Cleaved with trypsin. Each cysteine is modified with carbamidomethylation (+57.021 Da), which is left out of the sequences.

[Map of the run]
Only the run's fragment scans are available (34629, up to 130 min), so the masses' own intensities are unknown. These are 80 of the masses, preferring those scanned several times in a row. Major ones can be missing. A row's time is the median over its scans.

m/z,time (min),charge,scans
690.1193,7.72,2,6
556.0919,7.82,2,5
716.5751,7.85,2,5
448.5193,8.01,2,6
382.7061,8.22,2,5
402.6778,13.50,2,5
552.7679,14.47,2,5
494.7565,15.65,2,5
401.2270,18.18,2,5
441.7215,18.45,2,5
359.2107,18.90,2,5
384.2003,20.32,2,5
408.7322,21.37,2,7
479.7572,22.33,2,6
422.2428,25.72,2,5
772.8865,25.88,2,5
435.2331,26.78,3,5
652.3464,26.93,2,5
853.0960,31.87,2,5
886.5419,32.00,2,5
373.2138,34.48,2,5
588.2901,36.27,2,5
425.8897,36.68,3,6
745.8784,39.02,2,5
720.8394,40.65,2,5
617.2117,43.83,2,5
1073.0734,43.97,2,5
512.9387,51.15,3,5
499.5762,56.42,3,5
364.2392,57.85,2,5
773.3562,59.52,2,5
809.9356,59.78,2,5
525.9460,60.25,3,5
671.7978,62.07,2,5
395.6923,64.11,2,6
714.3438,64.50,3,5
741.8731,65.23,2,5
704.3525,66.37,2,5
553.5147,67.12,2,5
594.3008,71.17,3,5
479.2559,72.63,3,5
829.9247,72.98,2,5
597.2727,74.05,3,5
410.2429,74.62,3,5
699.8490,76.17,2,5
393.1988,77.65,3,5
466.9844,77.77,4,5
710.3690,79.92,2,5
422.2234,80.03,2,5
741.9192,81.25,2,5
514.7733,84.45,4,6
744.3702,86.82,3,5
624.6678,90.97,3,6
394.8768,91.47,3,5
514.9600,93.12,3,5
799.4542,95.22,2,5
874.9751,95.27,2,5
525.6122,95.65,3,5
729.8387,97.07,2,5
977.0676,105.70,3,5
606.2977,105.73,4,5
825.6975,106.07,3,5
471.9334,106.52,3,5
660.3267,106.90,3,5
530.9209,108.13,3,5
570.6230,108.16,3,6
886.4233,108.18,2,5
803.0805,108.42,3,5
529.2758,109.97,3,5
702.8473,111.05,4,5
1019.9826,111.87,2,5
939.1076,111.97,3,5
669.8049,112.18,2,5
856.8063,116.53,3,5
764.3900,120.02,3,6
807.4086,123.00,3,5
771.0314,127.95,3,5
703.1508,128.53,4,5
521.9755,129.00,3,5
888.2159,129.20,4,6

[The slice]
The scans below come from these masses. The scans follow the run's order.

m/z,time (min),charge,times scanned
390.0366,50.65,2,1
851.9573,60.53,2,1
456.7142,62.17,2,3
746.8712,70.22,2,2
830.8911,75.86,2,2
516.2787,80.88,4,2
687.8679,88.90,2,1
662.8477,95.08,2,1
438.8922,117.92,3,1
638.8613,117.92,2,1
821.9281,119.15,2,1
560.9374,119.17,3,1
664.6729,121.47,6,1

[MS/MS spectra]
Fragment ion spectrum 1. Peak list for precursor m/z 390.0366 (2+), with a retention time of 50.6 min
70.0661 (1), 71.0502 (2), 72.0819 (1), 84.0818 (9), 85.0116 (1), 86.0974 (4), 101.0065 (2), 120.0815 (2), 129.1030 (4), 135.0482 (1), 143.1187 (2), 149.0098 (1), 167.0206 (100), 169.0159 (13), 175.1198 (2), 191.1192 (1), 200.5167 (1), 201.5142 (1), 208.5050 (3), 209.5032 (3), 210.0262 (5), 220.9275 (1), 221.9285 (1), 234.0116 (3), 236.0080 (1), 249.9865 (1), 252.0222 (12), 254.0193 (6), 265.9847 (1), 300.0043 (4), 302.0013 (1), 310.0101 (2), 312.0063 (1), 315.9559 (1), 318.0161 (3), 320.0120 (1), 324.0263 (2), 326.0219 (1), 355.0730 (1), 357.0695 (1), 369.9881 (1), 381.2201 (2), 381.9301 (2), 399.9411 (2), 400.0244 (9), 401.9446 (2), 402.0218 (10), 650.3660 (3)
Proposed sequence: none found

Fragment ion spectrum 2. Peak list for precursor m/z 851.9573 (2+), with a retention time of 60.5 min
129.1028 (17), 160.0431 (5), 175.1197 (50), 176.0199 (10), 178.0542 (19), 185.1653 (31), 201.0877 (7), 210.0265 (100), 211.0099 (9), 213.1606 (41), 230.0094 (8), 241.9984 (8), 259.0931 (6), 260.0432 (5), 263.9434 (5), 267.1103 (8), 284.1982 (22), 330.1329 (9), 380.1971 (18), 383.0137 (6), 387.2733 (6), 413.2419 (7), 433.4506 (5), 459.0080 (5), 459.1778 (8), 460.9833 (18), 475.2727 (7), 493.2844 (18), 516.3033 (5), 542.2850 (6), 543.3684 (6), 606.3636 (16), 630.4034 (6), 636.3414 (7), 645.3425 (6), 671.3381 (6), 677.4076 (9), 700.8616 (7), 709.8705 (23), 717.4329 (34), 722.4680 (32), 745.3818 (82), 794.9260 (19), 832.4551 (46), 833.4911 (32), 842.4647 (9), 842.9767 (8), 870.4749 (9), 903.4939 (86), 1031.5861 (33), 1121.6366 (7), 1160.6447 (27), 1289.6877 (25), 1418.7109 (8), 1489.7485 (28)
Proposed sequence: unidentified
Seems to contain ions of: IVAEEEKADSSGVIVR [z=2] - y1 175.1197, b2 213.1606, b3 284.1982, y3 387.2733, b4 413.2419, b5 542.2850, y8 832.4551, y9 903.4939, y10 1031.5861, y13 1418.7109, y14 1489.7485

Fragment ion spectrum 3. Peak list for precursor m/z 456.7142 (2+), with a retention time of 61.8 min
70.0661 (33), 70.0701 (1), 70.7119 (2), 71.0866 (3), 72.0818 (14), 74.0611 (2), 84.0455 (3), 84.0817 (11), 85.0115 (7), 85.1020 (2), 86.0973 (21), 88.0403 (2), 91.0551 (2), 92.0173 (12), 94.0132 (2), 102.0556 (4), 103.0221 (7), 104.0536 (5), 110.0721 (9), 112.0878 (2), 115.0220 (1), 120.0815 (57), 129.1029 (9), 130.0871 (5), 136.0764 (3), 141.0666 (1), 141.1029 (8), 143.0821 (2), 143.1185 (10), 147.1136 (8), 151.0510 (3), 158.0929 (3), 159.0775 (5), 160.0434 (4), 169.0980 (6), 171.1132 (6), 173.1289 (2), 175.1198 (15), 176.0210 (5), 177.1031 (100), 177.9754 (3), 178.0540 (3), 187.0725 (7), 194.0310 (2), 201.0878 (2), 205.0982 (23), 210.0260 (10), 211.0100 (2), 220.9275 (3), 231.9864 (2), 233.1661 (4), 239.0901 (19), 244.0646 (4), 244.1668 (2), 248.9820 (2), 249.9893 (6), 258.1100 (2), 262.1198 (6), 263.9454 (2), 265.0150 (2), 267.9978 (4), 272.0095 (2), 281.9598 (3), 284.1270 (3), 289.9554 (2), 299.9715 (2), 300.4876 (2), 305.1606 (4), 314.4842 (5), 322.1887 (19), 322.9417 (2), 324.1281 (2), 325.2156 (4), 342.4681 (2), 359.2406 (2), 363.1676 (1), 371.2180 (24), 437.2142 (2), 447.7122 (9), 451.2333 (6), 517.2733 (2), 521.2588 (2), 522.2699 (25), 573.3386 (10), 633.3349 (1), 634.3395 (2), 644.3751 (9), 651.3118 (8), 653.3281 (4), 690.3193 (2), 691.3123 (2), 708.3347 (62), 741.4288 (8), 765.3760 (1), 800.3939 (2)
Proposed sequence: GFGEAEFR (99%)
Peak annotations: {"175.1198": "y1", "322.1887": "y2", "451.2333": "y3", "522.2699": "y4", "651.3118": "y5", "708.3347": "y6", "205.0982": "b2", "262.1198": "b3", "158.0929": "y1-NH3", "305.1606": "y2-NH3", "690.3193": "y6-H2O", "691.3123": "y6-NH3", "177.1031": "a2", "447.7122": "precursor-H2O++", "159.0775": "internal-GE-CO", "187.0725": "internal-GE", "201.0878": "internal-EA", "258.1100": "internal-GEA", "84.0455": "E-H2O immonium", "102.0556": "E immonium", "112.0878": "R-NH3 immonium", "120.0815": "F immonium"}
Probably co-isolated: VAPADVLAR [z=2] - b2 171.1132, y3 359.2406, y5 573.3386, y6 644.3751, y7 741.4288

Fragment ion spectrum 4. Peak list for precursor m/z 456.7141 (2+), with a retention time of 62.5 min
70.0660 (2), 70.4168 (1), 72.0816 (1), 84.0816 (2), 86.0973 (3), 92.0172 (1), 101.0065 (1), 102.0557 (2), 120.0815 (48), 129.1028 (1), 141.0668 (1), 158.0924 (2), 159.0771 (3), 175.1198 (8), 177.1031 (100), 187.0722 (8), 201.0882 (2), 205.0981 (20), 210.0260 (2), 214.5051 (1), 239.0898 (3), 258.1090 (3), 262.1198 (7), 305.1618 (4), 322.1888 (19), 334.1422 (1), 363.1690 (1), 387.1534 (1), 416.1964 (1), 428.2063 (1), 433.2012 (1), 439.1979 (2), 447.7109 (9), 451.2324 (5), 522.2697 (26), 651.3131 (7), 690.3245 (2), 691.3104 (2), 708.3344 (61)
Same precursor as scan 3. Recurring here: scan 3's b2, b3, y1, y2, y3, y4, y5 and y6.
Proposed sequence: GFGEAEFR (99%)
Peak annotations: {"175.1198": "y1", "322.1888": "y2", "451.2324": "y3", "522.2697": "y4", "651.3131": "y5", "708.3344": "y6", "428.2063": "y7++", "205.0981": "b2", "262.1198": "b3", "158.0924": "y1-NH3", "305.1618": "y2-NH3", "690.3245": "y6-H2O", "691.3104": "y6-NH3", "177.1031": "a2", "447.7109": "precursor-H2O++", "159.0771": "internal-GE-CO", "187.0722": "internal-GE", "201.0882": "internal-EA", "258.1090": "internal-GEA", "334.1422": "internal-FGE", "387.1534": "internal-GEAE", "102.0557": "E immonium", "120.0815": "F immonium"}

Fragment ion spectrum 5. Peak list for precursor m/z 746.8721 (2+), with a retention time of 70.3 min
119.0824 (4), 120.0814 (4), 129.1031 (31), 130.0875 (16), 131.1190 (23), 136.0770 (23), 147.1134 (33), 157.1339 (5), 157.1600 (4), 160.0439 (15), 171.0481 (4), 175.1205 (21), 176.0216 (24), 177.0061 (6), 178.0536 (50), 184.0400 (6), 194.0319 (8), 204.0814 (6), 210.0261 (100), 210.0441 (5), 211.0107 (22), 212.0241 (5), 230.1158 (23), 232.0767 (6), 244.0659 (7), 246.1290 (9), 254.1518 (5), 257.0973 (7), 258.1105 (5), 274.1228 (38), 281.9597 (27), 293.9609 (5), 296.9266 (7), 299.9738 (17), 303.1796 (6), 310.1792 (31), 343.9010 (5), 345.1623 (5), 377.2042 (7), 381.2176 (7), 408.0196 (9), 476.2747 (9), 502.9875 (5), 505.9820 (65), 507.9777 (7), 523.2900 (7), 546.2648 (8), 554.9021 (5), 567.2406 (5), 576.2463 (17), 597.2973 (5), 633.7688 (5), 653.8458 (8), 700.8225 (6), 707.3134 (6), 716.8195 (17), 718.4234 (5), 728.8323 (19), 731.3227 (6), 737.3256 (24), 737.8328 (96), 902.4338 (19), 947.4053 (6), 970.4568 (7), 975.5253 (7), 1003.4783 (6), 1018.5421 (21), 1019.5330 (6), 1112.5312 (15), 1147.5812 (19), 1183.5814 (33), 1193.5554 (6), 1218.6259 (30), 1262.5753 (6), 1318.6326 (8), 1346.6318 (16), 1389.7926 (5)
Proposed sequence: ICAESDVQLVETK at M+1 (95%)
Peak annotations: {"147.1134": "y1", "377.2042": "y3", "476.2747": "y4", "1018.5421": "y9", "1147.5812": "y10", "1218.6259": "y11", "274.1228": "b2", "345.1623": "b3", "129.1031": "y1-H2O", "130.0875": "y1-NH3", "246.1290": "a2"}
Probably co-isolated: GEAAQIREDAAAYK [z=2] - b3 258.1105, y2 310.1792, y3 381.2176, y5 523.2900, b9 970.4568, b11 1112.5312, b12 1183.5814, b13 1346.6318

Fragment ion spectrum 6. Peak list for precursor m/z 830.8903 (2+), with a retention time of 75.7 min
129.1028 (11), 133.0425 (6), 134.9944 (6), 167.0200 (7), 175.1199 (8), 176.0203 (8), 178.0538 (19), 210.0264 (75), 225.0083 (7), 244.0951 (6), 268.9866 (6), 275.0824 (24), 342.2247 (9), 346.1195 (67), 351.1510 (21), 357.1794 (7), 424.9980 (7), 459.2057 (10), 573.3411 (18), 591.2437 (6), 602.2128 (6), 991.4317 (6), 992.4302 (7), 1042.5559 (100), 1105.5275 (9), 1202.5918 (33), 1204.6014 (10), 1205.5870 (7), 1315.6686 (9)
Proposed sequence: CNALCPGTVDTPSLR (90%)
Peak annotations: {"175.1199": "y1", "573.3411": "y5", "1042.5559": "y10", "1202.5918": "y11", "1315.6686": "y12", "275.0824": "b2", "346.1195": "b3", "459.2057": "b4", "602.2128": "b5-NH3", "133.0425": "a1"}

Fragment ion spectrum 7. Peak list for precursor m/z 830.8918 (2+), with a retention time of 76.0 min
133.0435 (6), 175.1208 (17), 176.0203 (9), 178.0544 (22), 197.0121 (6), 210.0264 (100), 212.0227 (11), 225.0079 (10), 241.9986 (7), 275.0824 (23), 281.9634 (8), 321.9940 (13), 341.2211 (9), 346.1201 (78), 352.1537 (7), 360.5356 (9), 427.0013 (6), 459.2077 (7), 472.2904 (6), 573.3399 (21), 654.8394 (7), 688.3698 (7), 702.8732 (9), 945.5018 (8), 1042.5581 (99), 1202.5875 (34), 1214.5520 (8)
The same precursor as scan 6 and at about the same time. Shared peaks include scan 6's b2, b3, b4, y1, y5, y10 and y11.
Proposed sequence: CNALCPGTVDTPSLR (99%)
Peak annotations: {"175.1208": "y1", "472.2904": "y4", "573.3399": "y5", "688.3698": "y6", "945.5018": "y9", "1042.5581": "y10", "1202.5875": "y11", "275.0824": "b2", "346.1201": "b3", "459.2077": "b4", "133.0435": "a1"}

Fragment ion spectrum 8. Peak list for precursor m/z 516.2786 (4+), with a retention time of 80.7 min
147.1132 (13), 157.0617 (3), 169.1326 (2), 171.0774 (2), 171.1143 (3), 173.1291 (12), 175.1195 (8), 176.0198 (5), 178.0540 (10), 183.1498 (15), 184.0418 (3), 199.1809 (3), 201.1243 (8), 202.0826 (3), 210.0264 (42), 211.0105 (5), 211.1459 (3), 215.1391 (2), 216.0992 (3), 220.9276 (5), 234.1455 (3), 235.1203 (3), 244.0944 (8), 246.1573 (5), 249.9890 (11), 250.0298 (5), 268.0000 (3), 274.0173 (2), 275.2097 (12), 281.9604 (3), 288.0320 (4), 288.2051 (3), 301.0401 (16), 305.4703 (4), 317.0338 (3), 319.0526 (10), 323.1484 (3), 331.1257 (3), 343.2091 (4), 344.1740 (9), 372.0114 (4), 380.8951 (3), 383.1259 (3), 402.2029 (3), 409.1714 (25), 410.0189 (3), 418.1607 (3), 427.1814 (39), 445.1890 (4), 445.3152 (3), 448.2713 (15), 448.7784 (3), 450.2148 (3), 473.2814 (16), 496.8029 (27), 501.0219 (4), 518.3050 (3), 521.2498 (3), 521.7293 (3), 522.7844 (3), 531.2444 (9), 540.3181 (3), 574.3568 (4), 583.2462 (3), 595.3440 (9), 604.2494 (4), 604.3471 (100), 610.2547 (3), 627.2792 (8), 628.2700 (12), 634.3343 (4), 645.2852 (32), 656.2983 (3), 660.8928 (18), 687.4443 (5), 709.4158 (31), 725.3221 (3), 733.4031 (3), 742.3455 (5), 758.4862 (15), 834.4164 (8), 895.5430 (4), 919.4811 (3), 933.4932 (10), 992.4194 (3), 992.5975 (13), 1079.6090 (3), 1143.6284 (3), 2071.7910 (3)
Proposed sequence: LSSNENPLGASPHAIEAVKK (99%)
Peak annotations: {"147.1132": "y1", "275.2097": "y2", "445.3152": "y4", "574.3568": "y5", "687.4443": "y6", "758.4862": "y7", "895.5430": "y8", "448.2713": "y8++", "992.5975": "y9", "496.8029": "y9++", "1079.6090": "y10", "540.3181": "y10++", "604.3471": "y12++", "660.8928": "y13++", "709.4158": "y14++", "473.2814": "y14+++", "201.1243": "b2", "402.2029": "b4", "531.2444": "b5", "645.2852": "b6", "742.3455": "b7", "595.3440": "y12-H2O++", "627.2792": "b6-H2O", "628.2700": "b6-NH3", "725.3221": "b7-NH3", "173.1291": "a2", "171.1143": "internal-LG", "183.1498": "internal-PL-CO", "202.0826": "internal-SN", "211.1459": "internal-PL", "216.0992": "internal-GAS", "235.1203": "internal-PH", "244.0944": "internal-NE", "331.1257": "internal-SNE", "418.1607": "internal-SSNE"}

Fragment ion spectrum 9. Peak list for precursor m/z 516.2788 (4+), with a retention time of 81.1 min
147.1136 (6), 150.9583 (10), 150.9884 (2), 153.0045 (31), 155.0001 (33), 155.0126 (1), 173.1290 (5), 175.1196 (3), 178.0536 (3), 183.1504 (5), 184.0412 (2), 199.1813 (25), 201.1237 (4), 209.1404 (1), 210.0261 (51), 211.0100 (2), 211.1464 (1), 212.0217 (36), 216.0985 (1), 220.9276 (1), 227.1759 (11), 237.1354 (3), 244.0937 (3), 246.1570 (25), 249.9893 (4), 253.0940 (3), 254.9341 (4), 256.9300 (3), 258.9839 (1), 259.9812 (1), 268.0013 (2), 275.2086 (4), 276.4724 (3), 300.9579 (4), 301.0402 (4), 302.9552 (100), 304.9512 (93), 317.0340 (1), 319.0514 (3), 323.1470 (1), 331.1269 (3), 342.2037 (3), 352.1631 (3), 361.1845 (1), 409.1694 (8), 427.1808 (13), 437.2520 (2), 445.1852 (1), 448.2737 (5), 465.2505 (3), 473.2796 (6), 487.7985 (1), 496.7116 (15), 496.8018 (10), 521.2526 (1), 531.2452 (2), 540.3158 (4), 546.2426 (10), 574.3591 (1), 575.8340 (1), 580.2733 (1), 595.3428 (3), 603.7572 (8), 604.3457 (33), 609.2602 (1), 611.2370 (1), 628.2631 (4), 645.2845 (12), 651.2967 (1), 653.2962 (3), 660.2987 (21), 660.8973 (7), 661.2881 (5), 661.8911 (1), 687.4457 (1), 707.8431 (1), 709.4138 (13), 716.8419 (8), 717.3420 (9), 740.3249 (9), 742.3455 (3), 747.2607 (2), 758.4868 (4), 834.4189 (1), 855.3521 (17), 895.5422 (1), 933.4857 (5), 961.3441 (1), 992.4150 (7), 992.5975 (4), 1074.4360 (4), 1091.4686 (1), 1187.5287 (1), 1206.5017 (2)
Same precursor as scan 8 and at about the same time. Recurring here: that scan's y8++, y9, y9++, y10++, y12++, y13++, y14++ and y14+++.
Proposed sequence: LSSNENPLGASPHAIEAVKK (99%)
Peak annotations: {"147.1136": "y1", "275.2086": "y2", "574.3591": "y5", "687.4457": "y6", "758.4868": "y7", "895.5422": "y8", "448.2737": "y8++", "992.5975": "y9", "496.8018": "y9++", "540.3158": "y10++", "575.8340": "y11++", "604.3457": "y12++", "660.8973": "y13++", "709.4138": "y14++", "473.2796": "y14+++", "201.1237": "b2", "531.2452": "b5", "645.2845": "b6", "742.3455": "b7", "487.7985": "y9-H2O++", "595.3428": "y12-H2O++", "628.2631": "b6-NH3", "173.1290": "a2"}
Probably co-isolated: ILLDVHDSYEDAR [z=3] - y1 175.1196, b2 227.1759, y2 246.1570, y3 361.1845, y5 653.2962, y6 740.3249, y7 855.3521, y8 992.4150, y10 1206.5017

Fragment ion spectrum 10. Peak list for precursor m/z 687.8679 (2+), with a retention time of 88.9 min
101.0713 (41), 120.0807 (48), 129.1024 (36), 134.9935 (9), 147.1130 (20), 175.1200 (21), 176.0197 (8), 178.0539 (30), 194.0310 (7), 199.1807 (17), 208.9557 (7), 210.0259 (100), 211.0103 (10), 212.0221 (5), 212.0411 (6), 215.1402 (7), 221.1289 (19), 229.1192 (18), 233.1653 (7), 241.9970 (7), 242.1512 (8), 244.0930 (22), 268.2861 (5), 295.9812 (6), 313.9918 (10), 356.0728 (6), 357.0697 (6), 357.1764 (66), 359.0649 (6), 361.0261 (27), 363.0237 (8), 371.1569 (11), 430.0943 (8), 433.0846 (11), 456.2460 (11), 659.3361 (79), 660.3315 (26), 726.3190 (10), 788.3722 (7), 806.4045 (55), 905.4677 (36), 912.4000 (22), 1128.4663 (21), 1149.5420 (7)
Proposed sequence: IDQLVFPSADAAK (95%)
Peak annotations: {"147.1130": "y1", "659.3361": "y7", "806.4045": "y8", "905.4677": "y9", "229.1192": "b2", "357.1764": "b3", "129.1024": "y1-H2O", "371.1569": "internal-PSAD", "456.2460": "internal-DQLV", "101.0713": "Q immonium", "120.0807": "F immonium"}

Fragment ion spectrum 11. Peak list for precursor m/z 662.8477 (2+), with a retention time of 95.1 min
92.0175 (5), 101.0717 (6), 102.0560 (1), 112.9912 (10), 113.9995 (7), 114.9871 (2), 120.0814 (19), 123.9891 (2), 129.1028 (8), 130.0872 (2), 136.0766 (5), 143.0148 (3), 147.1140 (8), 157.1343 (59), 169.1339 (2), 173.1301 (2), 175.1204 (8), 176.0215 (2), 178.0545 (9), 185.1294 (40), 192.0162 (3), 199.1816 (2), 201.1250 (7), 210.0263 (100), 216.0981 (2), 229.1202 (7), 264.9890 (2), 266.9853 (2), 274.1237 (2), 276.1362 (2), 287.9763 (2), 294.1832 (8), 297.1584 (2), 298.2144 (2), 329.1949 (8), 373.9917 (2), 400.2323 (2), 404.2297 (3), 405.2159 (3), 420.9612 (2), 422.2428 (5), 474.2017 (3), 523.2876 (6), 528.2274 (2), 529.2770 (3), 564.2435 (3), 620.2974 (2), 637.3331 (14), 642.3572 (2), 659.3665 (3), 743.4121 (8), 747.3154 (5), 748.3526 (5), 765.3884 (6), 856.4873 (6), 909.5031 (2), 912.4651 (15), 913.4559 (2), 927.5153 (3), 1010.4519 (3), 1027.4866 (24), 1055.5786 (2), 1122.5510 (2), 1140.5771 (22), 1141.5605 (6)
Proposed sequence: AILDFQNTQFK (70%) or AIIDFQNTQFK (25%)
Peak annotations (best match): {"147.1140": "y1", "294.1832": "y2", "422.2428": "y3", "523.2876": "y4", "637.3331": "y5", "765.3884": "y6", "912.4651": "y7", "1027.4866": "y8", "1140.5771": "y9", "185.1294": "b2", "298.2144": "b3", "129.1028": "y1-H2O", "130.0872": "y1-NH3", "404.2297": "y3-H2O", "405.2159": "y3-NH3", "157.1343": "a2", "201.1250": "internal-LD-CO", "216.0981": "internal-NT", "229.1202": "internal-LD", "276.1362": "internal-FQ", "101.0717": "Q immonium", "120.0814": "F immonium"}

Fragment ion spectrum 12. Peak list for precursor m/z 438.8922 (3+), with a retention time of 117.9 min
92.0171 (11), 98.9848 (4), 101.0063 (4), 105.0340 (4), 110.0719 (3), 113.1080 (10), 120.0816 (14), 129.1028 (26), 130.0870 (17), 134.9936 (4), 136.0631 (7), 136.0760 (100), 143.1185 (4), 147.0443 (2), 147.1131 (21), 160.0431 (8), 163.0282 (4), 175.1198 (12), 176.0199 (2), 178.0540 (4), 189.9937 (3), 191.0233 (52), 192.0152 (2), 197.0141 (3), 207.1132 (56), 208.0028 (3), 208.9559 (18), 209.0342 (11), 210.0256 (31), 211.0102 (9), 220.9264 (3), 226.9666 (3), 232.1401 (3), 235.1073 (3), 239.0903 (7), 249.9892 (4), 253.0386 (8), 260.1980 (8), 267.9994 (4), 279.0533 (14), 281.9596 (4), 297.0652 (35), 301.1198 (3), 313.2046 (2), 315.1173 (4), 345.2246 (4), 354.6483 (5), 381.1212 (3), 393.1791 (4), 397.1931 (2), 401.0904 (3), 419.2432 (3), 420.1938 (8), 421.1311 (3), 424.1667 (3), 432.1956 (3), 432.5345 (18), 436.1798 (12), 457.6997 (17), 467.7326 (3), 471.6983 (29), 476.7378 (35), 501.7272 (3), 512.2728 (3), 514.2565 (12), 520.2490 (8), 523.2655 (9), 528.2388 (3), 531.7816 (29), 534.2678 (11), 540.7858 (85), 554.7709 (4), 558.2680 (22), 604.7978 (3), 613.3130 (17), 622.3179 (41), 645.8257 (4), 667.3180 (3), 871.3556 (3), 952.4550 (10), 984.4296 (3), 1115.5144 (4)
Proposed sequence: AYGLGEALELLK with a calcium ion in place of two protons (+37.947 Da); the site is not settled (15%) or AYGLGEAIELLK with a calcium ion in place of two protons (+37.947 Da) (unlocalised) (15%)
Peak annotations (best match): {"147.1131": "y1", "260.1980": "y2", "512.2728": "y9++", "540.7858": "y10++", "622.3179": "y11++", "235.1073": "b2", "129.1028": "y1-H2O", "130.0870": "y1-NH3", "531.7816": "y10-H2O++", "613.3130": "y11-H2O++", "207.1132": "a2", "136.0760": "Y immonium"}

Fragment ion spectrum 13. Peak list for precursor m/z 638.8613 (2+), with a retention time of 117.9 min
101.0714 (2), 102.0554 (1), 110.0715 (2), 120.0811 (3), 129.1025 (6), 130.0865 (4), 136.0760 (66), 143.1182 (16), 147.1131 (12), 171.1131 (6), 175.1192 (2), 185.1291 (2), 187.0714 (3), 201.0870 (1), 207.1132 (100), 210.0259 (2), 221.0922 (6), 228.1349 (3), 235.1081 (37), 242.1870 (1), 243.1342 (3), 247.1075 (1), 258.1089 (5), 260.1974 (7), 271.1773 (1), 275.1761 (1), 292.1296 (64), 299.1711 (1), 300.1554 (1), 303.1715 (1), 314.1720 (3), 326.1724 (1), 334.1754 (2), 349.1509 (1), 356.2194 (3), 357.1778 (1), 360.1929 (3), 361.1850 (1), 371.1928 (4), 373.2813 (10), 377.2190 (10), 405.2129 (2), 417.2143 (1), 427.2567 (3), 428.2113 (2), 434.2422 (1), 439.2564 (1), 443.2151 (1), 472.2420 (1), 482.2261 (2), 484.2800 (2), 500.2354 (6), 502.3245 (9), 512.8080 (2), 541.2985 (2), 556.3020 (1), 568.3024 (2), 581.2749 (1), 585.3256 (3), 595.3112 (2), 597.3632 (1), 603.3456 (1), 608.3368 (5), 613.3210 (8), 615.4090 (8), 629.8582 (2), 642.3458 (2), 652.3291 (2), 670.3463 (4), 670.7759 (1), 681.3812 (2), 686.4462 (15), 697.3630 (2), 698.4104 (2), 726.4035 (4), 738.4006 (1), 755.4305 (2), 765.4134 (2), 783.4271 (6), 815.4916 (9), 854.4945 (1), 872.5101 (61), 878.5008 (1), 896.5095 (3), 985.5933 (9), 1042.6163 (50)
Proposed sequence: AYGLGEALELLK (50%) or AYGLGEAIELLK (50%)
Peak annotations (best match): {"147.1131": "y1", "260.1974": "y2", "373.2813": "y3", "502.3245": "y4", "615.4090": "y5", "686.4462": "y6", "815.4916": "y7", "872.5101": "y8", "985.5933": "y9", "1042.6163": "y10", "603.3456": "y11++", "235.1081": "b2", "292.1296": "b3", "405.2129": "b4", "129.1025": "y1-H2O", "130.0865": "y1-NH3", "242.1870": "y2-H2O", "854.4945": "y8-H2O", "512.8080": "y10-H2O++", "207.1132": "a2", "377.2190": "a4", "629.8582": "precursor-H2O++", "143.1182": "internal-GL-CO", "171.1131": "internal-GL", "185.1291": "internal-AL", "187.0714": "internal-GE", "201.0870": "internal-EA", "221.0922": "internal-YG", "228.1349": "internal-GLG", "243.1342": "internal-LE", "258.1089": "internal-GEA", "300.1554": "internal-LGE", "314.1720": "internal-EAL", "334.1754": "internal-YGL", "356.2194": "internal-LEL", "357.1778": "internal-GLGE", "371.1928": "internal-LGEA", "427.2567": "internal-ALEL", "443.2151": "internal-EALE", "102.0554": "E immonium", "136.0760": "Y immonium"}

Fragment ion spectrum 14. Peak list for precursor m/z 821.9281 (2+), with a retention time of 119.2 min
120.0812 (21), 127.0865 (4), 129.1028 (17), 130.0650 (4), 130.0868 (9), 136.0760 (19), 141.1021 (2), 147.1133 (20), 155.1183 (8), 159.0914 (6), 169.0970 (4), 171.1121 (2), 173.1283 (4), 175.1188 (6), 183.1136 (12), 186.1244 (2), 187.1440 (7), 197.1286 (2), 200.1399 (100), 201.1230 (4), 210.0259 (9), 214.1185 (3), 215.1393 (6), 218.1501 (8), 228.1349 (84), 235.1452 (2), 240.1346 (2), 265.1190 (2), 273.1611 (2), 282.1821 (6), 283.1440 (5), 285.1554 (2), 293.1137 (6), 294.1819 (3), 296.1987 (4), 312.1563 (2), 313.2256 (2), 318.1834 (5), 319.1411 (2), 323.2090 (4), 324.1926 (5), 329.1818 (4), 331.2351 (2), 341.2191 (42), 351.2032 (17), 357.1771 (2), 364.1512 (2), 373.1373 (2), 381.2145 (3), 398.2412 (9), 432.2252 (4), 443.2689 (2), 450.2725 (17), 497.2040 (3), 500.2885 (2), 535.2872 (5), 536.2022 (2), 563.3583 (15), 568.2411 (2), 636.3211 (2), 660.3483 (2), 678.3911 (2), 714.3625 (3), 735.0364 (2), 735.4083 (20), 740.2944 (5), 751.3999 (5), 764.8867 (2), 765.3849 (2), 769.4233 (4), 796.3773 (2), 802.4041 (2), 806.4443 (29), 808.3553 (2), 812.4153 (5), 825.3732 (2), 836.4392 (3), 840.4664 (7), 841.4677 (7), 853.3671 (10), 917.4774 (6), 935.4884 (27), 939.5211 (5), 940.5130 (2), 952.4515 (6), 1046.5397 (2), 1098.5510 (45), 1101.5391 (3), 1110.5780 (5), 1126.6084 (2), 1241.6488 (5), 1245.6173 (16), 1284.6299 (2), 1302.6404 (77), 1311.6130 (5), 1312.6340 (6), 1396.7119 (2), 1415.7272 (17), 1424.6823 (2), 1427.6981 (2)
Proposed sequence: NLIGFYEAGDIVGFK (99%)
Peak annotations: {"147.1133": "y1", "294.1819": "y2", "351.2032": "y3", "450.2725": "y4", "563.3583": "y5", "678.3911": "y6", "735.4083": "y7", "806.4443": "y8", "935.4884": "y9", "1098.5510": "y10", "1245.6173": "y11", "1302.6404": "y12", "1415.7272": "y13", "228.1349": "b2", "341.2191": "b3", "398.2412": "b4", "129.1028": "y1-H2O", "130.0868": "y1-NH3", "917.4774": "y9-H2O", "1284.6299": "y12-H2O", "323.2090": "b3-H2O", "324.1926": "b3-NH3", "381.2145": "b4-NH3", "200.1399": "a2", "313.2256": "a3", "171.1121": "internal-IG", "265.1190": "internal-YE-CO", "293.1137": "internal-YE", "318.1834": "internal-IGF", "357.1771": "internal-AGDI", "364.1512": "internal-YEA", "373.1373": "internal-EAGD", "497.2040": "internal-GFYE", "120.0812": "F immonium", "136.0760": "Y immonium"}

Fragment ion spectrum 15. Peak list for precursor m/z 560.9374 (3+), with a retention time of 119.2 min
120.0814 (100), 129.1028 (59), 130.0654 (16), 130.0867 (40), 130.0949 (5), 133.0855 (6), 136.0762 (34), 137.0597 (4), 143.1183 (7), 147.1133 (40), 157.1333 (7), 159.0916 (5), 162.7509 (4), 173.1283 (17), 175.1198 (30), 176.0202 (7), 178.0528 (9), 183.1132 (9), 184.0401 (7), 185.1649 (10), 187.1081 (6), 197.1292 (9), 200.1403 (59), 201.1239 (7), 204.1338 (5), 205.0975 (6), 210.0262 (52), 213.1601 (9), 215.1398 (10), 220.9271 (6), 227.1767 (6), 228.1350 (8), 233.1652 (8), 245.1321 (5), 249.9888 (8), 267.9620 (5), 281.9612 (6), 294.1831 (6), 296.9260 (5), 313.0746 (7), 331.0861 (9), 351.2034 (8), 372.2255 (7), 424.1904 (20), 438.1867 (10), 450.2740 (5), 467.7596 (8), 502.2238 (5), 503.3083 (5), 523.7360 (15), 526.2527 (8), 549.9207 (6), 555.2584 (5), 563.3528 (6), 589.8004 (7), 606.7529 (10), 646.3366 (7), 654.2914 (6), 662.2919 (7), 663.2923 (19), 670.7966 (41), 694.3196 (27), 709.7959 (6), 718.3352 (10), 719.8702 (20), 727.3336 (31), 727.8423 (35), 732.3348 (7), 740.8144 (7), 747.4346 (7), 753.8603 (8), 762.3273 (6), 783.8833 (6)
Compared with scan 14, the neutral mass is about 37.95 Da heavier. Shared peaks include that scan's b2, y1, y2, y3, y4 and y5.
Proposed sequence: NLIGFYEAGDIVGFK with a calcium ion in place of two protons (+37.947 Da); the site is not settled (90%)
Peak annotations: {"147.1133": "y1", "294.1831": "y2", "351.2034": "y3", "450.2740": "y4", "563.3528": "y5", "670.7966": "y12++", "727.3336": "y13++", "783.8833": "y14++", "228.1350": "b2", "129.1028": "y1-H2O", "130.0867": "y1-NH3", "662.2919": "y12-NH3++", "718.3352": "y13-H2O++", "200.1403": "a2", "555.2584": "precursor-NH3+++", "120.0814": "F immonium", "136.0762": "Y immonium"}

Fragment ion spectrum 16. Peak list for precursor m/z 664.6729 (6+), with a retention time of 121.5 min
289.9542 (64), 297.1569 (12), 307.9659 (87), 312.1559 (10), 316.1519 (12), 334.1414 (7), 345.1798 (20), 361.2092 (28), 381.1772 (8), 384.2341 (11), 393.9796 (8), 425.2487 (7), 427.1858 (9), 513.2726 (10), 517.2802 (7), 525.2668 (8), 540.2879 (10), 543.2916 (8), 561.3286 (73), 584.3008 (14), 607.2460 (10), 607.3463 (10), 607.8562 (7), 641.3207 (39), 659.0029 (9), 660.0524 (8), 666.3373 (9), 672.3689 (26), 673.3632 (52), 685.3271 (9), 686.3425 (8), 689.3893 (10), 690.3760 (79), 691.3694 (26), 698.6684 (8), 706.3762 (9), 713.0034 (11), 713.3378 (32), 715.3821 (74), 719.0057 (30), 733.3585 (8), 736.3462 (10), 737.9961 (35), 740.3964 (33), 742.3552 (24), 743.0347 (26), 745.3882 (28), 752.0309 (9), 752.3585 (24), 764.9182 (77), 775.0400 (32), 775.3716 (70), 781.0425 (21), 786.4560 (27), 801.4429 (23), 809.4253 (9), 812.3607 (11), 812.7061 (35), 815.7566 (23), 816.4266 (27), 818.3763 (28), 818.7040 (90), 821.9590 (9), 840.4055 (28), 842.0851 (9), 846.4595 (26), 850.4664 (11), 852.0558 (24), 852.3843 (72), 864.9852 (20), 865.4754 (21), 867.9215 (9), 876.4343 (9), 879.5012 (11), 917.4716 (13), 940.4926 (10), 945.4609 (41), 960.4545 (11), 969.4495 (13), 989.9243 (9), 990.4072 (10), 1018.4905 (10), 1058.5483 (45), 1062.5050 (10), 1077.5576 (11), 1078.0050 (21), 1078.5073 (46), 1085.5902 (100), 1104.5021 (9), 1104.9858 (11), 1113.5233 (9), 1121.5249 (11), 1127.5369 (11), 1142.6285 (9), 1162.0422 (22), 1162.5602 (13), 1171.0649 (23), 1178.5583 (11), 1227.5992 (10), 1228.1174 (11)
Proposed sequence: unidentified

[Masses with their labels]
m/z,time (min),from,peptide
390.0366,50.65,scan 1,unlabelled
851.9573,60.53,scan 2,unlabelled
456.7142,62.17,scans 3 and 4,GFGEAEFR
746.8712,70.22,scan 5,ICAESDVQLVETK at M+1
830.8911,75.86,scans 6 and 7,CNALCPGTVDTPSLR
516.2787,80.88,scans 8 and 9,LSSNENPLGASPHAIEAVKK
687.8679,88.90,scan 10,IDQLVFPSADAAK
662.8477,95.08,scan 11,AILDFQNTQFK (I or L uncertain)
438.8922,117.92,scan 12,AYGLGEALELLK with a calcium ion in place of two protons (+37.947 Da) (unlocalised) (only a guess)
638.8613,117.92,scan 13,AYGLGEALELLK (I or L uncertain)
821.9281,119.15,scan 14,NLIGFYEAGDIVGFK
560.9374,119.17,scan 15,"NLIGFYEAGDIVGFK plus a calcium ion in place of two protons (+37.947 Da), site not determined"
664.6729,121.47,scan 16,unlabelled